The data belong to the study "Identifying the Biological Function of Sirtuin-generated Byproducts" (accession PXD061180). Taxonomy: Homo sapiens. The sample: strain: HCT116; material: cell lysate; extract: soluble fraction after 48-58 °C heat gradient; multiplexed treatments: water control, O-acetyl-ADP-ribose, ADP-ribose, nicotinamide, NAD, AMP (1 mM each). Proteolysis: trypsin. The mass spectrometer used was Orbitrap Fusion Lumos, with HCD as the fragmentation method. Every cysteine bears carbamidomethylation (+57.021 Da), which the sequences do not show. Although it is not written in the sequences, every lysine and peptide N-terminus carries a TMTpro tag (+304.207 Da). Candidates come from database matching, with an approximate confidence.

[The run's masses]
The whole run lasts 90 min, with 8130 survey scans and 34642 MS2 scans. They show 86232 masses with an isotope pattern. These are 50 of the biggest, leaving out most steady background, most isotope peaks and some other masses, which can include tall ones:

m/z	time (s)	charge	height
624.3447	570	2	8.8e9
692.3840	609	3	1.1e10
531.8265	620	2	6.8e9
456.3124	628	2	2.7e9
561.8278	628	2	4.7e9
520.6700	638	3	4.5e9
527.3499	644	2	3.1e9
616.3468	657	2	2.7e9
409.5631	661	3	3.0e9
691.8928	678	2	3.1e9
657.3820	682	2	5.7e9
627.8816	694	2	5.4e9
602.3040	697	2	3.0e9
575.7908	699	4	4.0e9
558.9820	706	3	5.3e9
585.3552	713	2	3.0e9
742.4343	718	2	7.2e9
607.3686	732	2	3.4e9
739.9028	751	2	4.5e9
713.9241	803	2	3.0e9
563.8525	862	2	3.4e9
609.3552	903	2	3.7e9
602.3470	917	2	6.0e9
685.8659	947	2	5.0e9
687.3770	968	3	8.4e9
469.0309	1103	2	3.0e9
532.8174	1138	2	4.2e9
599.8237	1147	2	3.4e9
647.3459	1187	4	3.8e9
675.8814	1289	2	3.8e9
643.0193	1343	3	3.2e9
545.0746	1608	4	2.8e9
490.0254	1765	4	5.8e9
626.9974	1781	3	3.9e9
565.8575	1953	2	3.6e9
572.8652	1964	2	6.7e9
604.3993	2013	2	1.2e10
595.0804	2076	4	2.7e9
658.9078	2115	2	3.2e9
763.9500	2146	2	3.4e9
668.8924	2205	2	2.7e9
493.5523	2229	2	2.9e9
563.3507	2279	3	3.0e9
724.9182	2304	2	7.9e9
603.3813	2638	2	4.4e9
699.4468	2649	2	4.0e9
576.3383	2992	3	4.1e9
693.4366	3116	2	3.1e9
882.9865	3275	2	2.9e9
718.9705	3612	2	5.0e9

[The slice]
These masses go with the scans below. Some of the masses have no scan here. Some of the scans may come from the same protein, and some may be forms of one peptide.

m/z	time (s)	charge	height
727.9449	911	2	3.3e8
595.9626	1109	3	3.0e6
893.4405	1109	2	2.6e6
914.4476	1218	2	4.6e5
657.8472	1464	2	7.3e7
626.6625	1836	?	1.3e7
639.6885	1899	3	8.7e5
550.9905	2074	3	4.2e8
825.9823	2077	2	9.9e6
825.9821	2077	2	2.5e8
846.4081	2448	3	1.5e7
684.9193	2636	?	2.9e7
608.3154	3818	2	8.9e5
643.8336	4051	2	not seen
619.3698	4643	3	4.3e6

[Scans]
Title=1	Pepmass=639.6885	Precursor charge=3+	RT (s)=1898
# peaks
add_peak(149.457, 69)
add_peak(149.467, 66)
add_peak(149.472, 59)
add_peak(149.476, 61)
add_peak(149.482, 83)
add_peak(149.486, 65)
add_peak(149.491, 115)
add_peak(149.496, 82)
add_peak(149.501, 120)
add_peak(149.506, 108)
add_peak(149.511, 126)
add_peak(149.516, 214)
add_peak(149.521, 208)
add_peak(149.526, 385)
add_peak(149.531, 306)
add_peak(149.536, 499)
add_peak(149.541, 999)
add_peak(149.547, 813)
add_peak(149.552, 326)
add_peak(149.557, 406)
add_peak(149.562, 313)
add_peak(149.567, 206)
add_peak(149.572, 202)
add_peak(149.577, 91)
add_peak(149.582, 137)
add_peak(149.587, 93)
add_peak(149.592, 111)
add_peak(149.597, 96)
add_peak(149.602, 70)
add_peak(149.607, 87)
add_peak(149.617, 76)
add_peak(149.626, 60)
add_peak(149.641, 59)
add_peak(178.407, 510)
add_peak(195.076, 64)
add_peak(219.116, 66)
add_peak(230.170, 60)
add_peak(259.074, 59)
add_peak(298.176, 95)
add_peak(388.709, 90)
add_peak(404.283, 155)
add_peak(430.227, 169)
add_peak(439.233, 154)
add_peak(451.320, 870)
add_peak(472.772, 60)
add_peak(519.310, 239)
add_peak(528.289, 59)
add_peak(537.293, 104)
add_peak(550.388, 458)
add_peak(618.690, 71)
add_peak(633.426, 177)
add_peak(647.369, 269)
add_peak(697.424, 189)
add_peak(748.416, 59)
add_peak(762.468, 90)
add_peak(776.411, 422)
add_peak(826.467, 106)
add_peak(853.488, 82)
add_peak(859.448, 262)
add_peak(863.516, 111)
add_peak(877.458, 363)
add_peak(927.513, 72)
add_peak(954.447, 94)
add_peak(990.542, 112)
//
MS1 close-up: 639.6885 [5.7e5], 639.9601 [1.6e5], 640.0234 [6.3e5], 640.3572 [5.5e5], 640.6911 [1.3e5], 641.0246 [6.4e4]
Annotation: 451.32 is y1 | 550.39 is y2 | 697.42 is y3 | 826.47 is y4 | 927.51 is y5 | 404.28 is b1 | 519.31 is b2 | 647.37 is b3 | 776.41 is b4 | 877.46 is b5 | 990.54 is b6 | 633.43 is y3-CH4SO | 762.47 is y4-CH4SO | 863.52 is y5-CH4SO | 859.45 is b5-H2O | 748.42 is a4
Putative peptide: VDQETLTEM[+15.9949]VK
Chance of being right: 0.99
From: LanC-like protein 2 (LANCL2, Q9NS86)

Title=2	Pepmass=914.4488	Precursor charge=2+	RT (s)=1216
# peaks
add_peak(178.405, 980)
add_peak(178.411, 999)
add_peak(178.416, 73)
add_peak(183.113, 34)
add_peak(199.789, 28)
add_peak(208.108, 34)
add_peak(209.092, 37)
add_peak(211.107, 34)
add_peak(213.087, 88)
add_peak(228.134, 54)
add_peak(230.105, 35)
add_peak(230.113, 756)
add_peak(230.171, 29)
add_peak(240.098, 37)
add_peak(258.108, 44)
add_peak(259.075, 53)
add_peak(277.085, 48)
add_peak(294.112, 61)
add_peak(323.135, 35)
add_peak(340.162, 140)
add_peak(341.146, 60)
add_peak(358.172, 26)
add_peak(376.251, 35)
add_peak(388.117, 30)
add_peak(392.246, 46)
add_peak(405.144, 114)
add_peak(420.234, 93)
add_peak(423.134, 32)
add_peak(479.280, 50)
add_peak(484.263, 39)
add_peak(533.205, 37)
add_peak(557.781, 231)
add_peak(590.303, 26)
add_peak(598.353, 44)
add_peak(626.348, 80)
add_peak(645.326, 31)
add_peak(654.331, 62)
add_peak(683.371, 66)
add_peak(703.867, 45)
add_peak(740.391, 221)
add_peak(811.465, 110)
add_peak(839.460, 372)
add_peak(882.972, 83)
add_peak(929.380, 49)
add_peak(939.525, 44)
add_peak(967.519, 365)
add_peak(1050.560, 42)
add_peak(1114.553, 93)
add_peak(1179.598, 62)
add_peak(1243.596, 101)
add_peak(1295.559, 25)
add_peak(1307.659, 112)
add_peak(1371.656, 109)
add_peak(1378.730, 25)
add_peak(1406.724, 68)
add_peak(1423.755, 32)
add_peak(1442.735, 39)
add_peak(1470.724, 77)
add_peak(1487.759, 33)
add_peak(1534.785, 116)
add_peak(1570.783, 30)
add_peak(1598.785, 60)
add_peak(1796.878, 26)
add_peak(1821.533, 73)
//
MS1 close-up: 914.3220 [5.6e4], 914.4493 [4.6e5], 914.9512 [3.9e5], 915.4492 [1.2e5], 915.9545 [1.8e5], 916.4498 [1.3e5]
Annotation: 230.11 is y2 | 358.17 is y3 | 392.25 is b1 | 479.28 is b2 | 626.35 is b3 | 683.37 is b4 | 740.39 is b5 | 839.46 is b6 | 967.52 is b7 | 1114.55 is b8 | 1243.60 is b9 | 1371.66 is b10 | 1470.72 is b11 | 1598.79 is b12 | 213.09 is y2-NH3 | 340.16 is y3-H2O | 341.15 is y3-NH3 | 1050.56 is b8-CH4SO | 1179.60 is b9-CH4SO | 1307.66 is b10-CH4SO | 1406.72 is b11-CH4SO | 1534.79 is b12-CH4SO | 598.35 is a3 | 811.47 is a6 | 939.53 is a7 | 1442.74 is a11 | 1570.78 is a12 | 405.14 is internal-QM[+15.9949]E | 533.21 is internal-QM[+15.9949]EQ
Putative peptide: SSFGGVQM[+15.9949]EQVQPN
Chance of being right: 0.99
From: Immunoglobulin superfamily member 3 (IGSF3, O75054)

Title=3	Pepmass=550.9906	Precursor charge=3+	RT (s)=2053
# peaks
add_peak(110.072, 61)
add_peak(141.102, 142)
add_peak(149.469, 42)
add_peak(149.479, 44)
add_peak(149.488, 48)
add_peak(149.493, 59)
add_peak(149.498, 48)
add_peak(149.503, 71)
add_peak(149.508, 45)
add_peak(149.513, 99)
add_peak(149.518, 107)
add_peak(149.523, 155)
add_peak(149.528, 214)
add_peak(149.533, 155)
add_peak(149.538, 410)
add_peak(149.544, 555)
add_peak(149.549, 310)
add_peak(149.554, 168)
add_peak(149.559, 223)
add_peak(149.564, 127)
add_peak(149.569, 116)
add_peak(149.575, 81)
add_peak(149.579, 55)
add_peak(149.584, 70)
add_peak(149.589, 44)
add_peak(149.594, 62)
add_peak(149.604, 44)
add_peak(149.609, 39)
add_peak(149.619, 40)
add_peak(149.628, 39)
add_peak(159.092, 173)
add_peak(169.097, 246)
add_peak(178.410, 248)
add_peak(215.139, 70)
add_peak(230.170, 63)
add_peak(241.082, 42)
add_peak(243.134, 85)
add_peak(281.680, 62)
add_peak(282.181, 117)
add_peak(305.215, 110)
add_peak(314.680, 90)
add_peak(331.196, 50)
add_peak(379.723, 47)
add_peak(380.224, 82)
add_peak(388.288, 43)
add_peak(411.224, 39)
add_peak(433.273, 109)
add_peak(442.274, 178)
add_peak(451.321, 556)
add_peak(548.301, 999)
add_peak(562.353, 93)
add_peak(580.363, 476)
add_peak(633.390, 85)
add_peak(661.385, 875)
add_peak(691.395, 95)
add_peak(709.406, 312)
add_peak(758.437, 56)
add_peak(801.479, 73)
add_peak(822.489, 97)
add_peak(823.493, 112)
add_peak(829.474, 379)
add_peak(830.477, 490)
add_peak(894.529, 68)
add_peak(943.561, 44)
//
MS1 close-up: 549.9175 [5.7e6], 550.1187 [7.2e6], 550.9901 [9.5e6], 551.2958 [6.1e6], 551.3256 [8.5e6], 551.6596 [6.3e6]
Annotation: 451.32 is y1 | 580.36 is y2 | 709.41 is y3 | 822.49 is y4 | 433.27 is b1 | 548.30 is b2 | 661.39 is b3 | 758.44 is b4 | 829.47 is b5 | 562.35 is y2-H2O | 281.68 is y2-H2O^2 | 691.40 is y3-H2O | 633.39 is a3 | 801.48 is a5 | 141.10 is internal-PA-CO | 169.10 is internal-PA | 215.14 is internal-LE-CO | 243.13 is internal-LE | 282.18 is internal-LPA | 411.22 is internal-PALE | 305.22 is cleaved tag
Putative peptide: QDLPALEEK
Chance of being right: 0.99
From: Heat shock 70 kDa protein 4 (HSPA4, P34932)

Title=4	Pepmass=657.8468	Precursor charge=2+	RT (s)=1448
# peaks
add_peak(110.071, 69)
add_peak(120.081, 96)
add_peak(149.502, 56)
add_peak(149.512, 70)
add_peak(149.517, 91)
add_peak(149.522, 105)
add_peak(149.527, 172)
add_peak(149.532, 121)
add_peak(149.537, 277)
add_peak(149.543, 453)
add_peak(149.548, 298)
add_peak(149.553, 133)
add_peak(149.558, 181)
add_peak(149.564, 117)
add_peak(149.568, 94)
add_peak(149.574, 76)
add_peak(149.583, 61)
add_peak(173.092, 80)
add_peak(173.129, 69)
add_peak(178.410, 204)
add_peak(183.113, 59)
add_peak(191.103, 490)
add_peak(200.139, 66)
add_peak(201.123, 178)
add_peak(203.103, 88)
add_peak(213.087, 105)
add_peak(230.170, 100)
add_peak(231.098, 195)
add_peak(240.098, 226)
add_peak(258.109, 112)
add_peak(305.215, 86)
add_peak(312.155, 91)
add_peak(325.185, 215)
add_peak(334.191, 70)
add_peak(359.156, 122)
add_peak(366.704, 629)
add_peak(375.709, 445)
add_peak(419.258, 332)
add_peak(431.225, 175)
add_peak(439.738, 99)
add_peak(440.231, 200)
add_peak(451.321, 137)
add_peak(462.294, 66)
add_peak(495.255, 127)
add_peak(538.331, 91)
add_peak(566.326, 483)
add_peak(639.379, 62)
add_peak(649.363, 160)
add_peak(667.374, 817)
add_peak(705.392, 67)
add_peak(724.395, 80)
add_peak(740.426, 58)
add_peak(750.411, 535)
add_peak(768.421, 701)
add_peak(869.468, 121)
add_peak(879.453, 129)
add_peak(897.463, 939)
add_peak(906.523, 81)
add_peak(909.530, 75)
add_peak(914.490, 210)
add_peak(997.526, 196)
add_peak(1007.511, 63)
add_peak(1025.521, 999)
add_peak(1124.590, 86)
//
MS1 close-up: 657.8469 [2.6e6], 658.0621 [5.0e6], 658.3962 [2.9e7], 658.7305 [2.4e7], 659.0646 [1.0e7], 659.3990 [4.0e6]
Annotation: 191.10 is y2 | 419.26 is b1 | 566.33 is b2 | 667.37 is b3 | 768.42 is b4 | 897.46 is b5 | 1025.52 is b6 | 1124.59 is b7 | 173.09 is y2-H2O | 649.36 is b3-H2O | 750.41 is b4-H2O | 879.45 is b5-H2O | 1007.51 is b6-H2O | 538.33 is a2 | 639.38 is a3 | 740.43 is a4 | 869.47 is a5 | 997.53 is a6 | 173.13 is internal-VT-CO | 183.11 is internal-VT-H2O | 201.12 is internal-VT | 203.10 is internal-TT | 213.09 is internal-TE-H2O | 231.10 is internal-TE | 240.10 is internal-EQ-H2O | 258.11 is internal-EQ | 359.16 is internal-TEQ | 120.08 is imm(F) | 305.22 is cleaved tag
Putative peptide: NFTTEQVTA
Chance of being right: 0.99
From: Heat shock 70 kDa protein 4 (HSPA4, P34932)

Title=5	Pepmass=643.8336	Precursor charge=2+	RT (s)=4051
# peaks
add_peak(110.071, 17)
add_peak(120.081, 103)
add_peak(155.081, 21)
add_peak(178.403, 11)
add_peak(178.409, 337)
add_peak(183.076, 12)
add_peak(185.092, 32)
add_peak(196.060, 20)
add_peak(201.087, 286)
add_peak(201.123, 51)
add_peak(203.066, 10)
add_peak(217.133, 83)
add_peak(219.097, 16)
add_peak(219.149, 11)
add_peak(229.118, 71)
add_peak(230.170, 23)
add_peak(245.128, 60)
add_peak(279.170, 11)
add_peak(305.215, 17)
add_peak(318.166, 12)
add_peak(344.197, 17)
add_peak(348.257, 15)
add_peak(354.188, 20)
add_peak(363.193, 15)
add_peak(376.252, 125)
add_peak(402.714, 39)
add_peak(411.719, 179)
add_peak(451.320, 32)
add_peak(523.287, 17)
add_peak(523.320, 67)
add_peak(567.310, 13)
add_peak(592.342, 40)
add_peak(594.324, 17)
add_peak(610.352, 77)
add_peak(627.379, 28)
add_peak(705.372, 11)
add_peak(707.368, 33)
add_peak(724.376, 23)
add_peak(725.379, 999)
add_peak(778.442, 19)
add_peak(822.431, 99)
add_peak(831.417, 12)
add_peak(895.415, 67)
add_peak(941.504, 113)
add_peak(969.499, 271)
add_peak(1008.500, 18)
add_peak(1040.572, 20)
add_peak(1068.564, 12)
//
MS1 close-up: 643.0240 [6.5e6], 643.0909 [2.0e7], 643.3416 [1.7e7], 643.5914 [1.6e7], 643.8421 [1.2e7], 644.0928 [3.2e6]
Annotation: 219.10 is y2 | 318.17 is y3 | 376.25 is b1 | 523.32 is b2 | 610.35 is b3 | 725.38 is b4 | 822.43 is b5 | 969.50 is b6 | 1068.56 is b7 | 201.09 is y2-H2O | 592.34 is b3-H2O | 707.37 is b4-H2O | 348.26 is a1 | 941.50 is a6 | 1040.57 is a7 | 201.12 is internal-VE-CO | 203.07 is internal-SD | 217.13 is internal-PF-CO | 229.12 is internal-VE | 245.13 is internal-PF | 344.20 is internal-PFV | 120.08 is imm(F) | 305.22 is cleaved tag
Putative peptide: AFSDPFVEA
Chance of being right: 0.99
From: Heat shock 70 kDa protein 4 (HSPA4, P34932)

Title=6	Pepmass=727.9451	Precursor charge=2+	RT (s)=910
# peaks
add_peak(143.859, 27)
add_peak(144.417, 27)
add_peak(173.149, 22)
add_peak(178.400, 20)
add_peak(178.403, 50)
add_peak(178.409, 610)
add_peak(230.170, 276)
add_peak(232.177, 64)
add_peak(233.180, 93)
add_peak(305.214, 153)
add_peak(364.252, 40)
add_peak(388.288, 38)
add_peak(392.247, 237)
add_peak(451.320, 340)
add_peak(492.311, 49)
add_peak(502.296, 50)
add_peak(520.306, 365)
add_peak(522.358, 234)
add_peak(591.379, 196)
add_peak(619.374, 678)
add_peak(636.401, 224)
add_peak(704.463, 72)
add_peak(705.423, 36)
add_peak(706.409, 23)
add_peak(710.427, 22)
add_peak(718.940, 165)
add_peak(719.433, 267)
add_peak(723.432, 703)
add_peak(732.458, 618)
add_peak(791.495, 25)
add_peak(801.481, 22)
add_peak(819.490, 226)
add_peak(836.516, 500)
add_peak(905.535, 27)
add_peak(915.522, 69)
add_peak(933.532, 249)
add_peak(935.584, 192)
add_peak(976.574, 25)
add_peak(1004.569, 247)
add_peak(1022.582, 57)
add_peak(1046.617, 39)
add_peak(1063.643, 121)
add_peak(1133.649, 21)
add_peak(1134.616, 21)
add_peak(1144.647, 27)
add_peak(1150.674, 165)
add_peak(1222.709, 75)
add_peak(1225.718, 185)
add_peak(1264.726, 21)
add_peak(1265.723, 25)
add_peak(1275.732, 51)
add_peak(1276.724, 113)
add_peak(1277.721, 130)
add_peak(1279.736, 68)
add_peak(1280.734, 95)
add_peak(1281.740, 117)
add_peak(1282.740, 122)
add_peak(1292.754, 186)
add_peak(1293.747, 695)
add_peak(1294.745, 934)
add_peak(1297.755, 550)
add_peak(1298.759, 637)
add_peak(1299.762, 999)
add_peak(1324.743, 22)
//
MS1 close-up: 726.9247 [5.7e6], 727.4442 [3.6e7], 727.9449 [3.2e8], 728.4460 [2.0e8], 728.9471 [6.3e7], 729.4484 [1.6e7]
Annotation: 451.32 is y1 | 522.36 is y2 | 636.40 is y3 | 723.43 is y4 | 836.52 is y5 | 935.58 is y6 | 1063.64 is y7 | 392.25 is b1 | 520.31 is b2 | 619.37 is b3 | 732.46 is b4 | 819.49 is b5 | 933.53 is b6 | 1004.57 is b7 | 705.42 is y4-H2O | 706.41 is y4-NH3 | 1046.62 is y7-NH3 | 502.30 is b2-H2O | 801.48 is b5-H2O | 915.52 is b6-H2O | 364.25 is a1 | 492.31 is a2 | 591.38 is a3 | 704.46 is a4 | 791.50 is a5 | 905.54 is a6 | 976.57 is a7 | 718.94 is precursor-H2O^2 | 719.43 is precursor-NH3^2 | 305.21 is cleaved tag
Putative peptide: SQVISNAK
Chance of being right: 0.99
From: Heat shock 70 kDa protein 4 (HSPA4, P34932)

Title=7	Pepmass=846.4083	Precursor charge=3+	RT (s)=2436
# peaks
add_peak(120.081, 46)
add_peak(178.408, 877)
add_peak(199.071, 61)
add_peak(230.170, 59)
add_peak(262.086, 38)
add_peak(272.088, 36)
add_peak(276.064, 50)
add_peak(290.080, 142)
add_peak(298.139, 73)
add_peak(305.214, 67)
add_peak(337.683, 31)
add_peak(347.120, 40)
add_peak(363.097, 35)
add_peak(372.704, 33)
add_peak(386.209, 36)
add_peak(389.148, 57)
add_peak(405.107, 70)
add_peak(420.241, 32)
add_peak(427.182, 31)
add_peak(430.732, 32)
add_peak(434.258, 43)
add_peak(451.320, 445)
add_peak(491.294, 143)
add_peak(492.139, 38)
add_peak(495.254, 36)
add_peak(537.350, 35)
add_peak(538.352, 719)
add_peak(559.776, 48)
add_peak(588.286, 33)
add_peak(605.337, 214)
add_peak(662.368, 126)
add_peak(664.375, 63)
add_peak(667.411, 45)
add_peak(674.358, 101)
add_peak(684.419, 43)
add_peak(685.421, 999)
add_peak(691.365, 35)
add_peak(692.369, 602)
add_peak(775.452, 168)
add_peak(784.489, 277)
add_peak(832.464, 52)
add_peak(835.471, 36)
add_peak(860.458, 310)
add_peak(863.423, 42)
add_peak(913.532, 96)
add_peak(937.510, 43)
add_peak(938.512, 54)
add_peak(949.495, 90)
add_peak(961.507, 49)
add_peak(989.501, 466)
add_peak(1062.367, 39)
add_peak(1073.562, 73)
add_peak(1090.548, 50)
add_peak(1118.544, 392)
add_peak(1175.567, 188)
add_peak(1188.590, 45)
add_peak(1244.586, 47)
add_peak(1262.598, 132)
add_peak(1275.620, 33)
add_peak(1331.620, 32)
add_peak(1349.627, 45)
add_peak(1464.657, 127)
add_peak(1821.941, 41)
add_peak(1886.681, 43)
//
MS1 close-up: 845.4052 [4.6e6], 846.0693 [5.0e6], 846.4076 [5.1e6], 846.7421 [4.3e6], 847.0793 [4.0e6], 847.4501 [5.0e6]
Annotation: 451.32 is y1 | 538.35 is y2 | 685.42 is y3 | 784.49 is y4 | 913.53 is y5 | 1073.56 is y6 | 1188.59 is y7 | 1275.62 is y8 | 491.29 is b1 | 605.34 is b2 | 692.37 is b3 | 860.46 is b5 | 989.50 is b6 | 1118.54 is b7 | 1175.57 is b8 | 1262.60 is b9 | 1349.63 is b10 | 1464.66 is b11 | 667.41 is y3-H2O | 674.36 is b3-H2O | 1244.59 is b9-H2O | 1331.62 is b10-H2O | 664.38 is a3 | 832.46 is a5 | 961.51 is a6 | 1090.55 is a7 | 262.09 is internal-CE-CO | 276.06 is internal-DC | 290.08 is internal-CE | 298.14 is internal-PAE | 347.12 is internal-GSSD | 363.10 is internal-SDC | 389.15 is internal-CEV | 405.11 is internal-DCE | 427.18 is internal-PAEE | 492.14 is internal-SDCE | 120.08 is imm(F) | 305.21 is cleaved tag
Putative peptide: WNSPAEEGSSDCEVFSK
Chance of being right: 0.99
From: Heat shock 70 kDa protein 4 (HSPA4, P34932)

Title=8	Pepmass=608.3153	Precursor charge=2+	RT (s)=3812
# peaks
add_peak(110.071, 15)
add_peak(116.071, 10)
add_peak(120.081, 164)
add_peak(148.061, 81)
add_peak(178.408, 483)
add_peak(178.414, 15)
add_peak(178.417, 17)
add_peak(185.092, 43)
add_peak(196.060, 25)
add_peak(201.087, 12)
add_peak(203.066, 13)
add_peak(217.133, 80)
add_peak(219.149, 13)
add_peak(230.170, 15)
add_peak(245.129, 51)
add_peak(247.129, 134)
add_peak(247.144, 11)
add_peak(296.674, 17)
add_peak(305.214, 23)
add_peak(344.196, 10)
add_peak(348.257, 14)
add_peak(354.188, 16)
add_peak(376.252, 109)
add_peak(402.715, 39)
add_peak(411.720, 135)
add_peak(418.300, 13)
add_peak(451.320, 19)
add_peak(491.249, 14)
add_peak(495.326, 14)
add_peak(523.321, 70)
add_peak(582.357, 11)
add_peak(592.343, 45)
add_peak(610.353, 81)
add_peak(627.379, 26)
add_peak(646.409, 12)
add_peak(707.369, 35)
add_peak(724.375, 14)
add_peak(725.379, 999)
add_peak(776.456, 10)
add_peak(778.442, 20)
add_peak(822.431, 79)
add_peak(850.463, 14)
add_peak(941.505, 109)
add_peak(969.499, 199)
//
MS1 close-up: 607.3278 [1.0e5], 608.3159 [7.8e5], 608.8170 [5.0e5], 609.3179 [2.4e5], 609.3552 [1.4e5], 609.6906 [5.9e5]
Compared with scan 5, this peptide measures about 71.04 Da lighter. Recurring here: scan 5's b1, b2, b3, b4, b5 and b6. Moved by the same mass: scan 5's y2 to 148.06 (y1 here), y3 to 247.13 (y2 here).
Annotation: 148.06 is y1 | 247.13 is y2 | 491.25 is y4 | 376.25 is b1 | 523.32 is b2 | 610.35 is b3 | 725.38 is b4 | 822.43 is b5 | 969.50 is b6 | 592.34 is b3-H2O | 707.37 is b4-H2O | 348.26 is a1 | 495.33 is a2 | 582.36 is a3 | 941.51 is a6 | 203.07 is internal-SD | 217.13 is internal-PF-CO | 219.15 is internal-FV-CO | 245.13 is internal-PF | 247.14 is internal-FV | 344.20 is internal-PFV | 120.08 is imm(F) | 305.21 is cleaved tag
Putative peptide: AFSDPFVE
Chance of being right: 0.99
From: Heat shock 70 kDa protein 4 (HSPA4, P34932)

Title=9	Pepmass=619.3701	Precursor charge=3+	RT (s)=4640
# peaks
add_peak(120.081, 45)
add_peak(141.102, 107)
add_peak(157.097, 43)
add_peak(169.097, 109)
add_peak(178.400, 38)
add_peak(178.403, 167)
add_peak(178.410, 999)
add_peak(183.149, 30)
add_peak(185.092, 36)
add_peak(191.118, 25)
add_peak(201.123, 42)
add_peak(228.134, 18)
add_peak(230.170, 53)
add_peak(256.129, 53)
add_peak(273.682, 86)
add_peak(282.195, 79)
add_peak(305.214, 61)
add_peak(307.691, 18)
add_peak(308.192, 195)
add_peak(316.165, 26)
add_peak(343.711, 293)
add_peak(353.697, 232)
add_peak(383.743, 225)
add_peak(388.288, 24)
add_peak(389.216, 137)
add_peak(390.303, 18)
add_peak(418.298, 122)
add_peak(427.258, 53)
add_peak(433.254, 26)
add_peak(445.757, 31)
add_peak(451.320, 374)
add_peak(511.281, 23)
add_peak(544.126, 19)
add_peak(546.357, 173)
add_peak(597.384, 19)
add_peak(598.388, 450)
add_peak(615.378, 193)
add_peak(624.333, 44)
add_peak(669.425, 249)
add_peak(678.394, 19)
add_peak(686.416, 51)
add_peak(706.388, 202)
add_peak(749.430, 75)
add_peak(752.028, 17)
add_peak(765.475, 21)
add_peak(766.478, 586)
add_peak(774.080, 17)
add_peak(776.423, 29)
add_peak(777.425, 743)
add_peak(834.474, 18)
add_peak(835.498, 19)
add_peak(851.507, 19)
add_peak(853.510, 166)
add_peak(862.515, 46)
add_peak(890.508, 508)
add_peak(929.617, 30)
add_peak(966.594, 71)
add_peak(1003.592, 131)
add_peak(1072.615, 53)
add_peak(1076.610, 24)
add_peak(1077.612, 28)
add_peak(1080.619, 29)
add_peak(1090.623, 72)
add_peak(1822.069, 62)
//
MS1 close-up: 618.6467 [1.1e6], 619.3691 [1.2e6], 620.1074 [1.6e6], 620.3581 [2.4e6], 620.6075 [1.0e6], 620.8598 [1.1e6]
Annotation: 451.32 is y1 | 598.39 is y2 | 669.43 is y3 | 766.48 is y4 | 383.74 is y4^2 | 853.51 is y5 | 427.26 is y5^2 | 966.59 is y6 | 418.30 is b1 | 546.36 is b2 | 706.39 is b3 | 777.43 is b4 | 890.51 is b5 | 1003.59 is b6 | 1090.62 is b7 | 835.50 is y5-H2O | 1072.62 is b7-H2O | 390.30 is a1 | 678.39 is a3 | 749.43 is a4 | 862.52 is a5 | 141.10 is internal-PA-CO | 157.10 is internal-SP-CO | 169.10 is internal-PA | 185.09 is internal-SP | 201.12 is internal-LS | 256.13 is internal-SPA | 316.17 is internal-PAF | 120.08 is imm(F) | 305.21 is cleaved tag
Putative peptide: LQCAILSPAFK
Chance of being right: 0.99
From: Heat shock 70 kDa protein 4 (HSPA4, P34932) (or a close relative)

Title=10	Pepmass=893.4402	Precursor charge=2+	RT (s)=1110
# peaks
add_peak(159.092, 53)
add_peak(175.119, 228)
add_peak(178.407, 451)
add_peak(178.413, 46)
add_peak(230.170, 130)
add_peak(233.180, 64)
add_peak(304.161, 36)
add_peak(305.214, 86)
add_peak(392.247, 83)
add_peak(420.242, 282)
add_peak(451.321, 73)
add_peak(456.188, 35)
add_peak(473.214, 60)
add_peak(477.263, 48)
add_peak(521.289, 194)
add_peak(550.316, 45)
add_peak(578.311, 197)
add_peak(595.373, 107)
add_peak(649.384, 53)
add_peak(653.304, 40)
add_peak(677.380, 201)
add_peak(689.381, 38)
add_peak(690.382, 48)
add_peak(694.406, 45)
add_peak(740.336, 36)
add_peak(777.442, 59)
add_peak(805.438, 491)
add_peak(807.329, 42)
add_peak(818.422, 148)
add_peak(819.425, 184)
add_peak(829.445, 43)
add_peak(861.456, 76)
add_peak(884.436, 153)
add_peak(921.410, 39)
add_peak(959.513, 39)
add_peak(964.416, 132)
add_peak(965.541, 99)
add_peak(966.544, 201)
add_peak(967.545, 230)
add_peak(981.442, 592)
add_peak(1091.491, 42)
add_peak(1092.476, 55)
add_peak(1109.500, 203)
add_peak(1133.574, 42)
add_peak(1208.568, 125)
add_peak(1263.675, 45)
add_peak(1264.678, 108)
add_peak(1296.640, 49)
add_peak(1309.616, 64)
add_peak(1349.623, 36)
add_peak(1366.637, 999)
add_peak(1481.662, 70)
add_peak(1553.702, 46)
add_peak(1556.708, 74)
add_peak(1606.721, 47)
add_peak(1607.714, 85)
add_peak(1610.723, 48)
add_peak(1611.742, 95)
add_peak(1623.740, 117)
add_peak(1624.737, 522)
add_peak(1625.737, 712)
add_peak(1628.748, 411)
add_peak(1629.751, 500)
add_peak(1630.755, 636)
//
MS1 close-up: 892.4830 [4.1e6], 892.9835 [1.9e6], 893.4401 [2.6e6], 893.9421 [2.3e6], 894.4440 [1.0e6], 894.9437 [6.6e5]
Annotation: 175.12 is y1 | 304.16 is y2 | 653.30 is y4 | 740.34 is y5 | 981.44 is y8 | 1109.50 is y9 | 1208.57 is y10 | 1309.62 is y11 | 1366.64 is y12 | 420.24 is b1 | 477.26 is b2 | 578.31 is b3 | 677.38 is b4 | 805.44 is b5 | 959.51 is b7 | 1133.57 is b9 | 1296.64 is b10 | 473.21 is y3-NH3 | 964.42 is y8-NH3 | 1091.49 is y9-H2O | 1092.48 is y9-NH3 | 1349.62 is y12-NH3 | 392.25 is a1 | 550.32 is a3 | 649.38 is a4 | 777.44 is a5 | 884.44 is precursor-H2O^2 | 159.09 is imm(W) | 305.21 is cleaved tag
Putative peptide: DGTVQPGSSYWER
Chance of being right: 0.99
From: Immunoglobulin superfamily member 3 (IGSF3, O75054)

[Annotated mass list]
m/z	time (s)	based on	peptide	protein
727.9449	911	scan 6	SQVISNAK	HSPA4
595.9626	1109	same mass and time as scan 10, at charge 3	DGTVQPGSSYWER	IGSF3
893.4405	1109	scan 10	DGTVQPGSSYWER	IGSF3
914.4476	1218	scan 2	SSFGGVQM[+15.9949]EQVQPN	IGSF3
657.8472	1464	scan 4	NFTTEQVTA	HSPA4
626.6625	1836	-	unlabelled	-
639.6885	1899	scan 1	VDQETLTEM[+15.9949]VK	LANCL2
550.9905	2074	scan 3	QDLPALEEK	HSPA4
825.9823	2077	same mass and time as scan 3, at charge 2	QDLPALEEK	HSPA4
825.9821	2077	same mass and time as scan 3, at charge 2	QDLPALEEK	HSPA4
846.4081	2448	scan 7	WNSPAEEGSSDCEVFSK	HSPA4
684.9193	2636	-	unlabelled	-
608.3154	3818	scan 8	AFSDPFVE	HSPA4
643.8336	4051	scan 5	AFSDPFVEA	HSPA4
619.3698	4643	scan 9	LQCAILSPAFK	HSPA4 (or a close relative)

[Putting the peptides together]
- Scans 2 and 10: 2 peptides of Immunoglobulin superfamily member 3 (IGSF3, O75054). These scans cover residues 466-492 of its 1194 residues.
- Scans 3, 4, 5, 6, 7, 8 and 9: 7 peptides of Heat shock 70 kDa protein 4 (HSPA4, P34932). These scans cover residues 54-61, 74-82, 111-119, 186-194, 378-388 and 406-422 of its 840 residues. 1 of the peptides could also come from a close relative.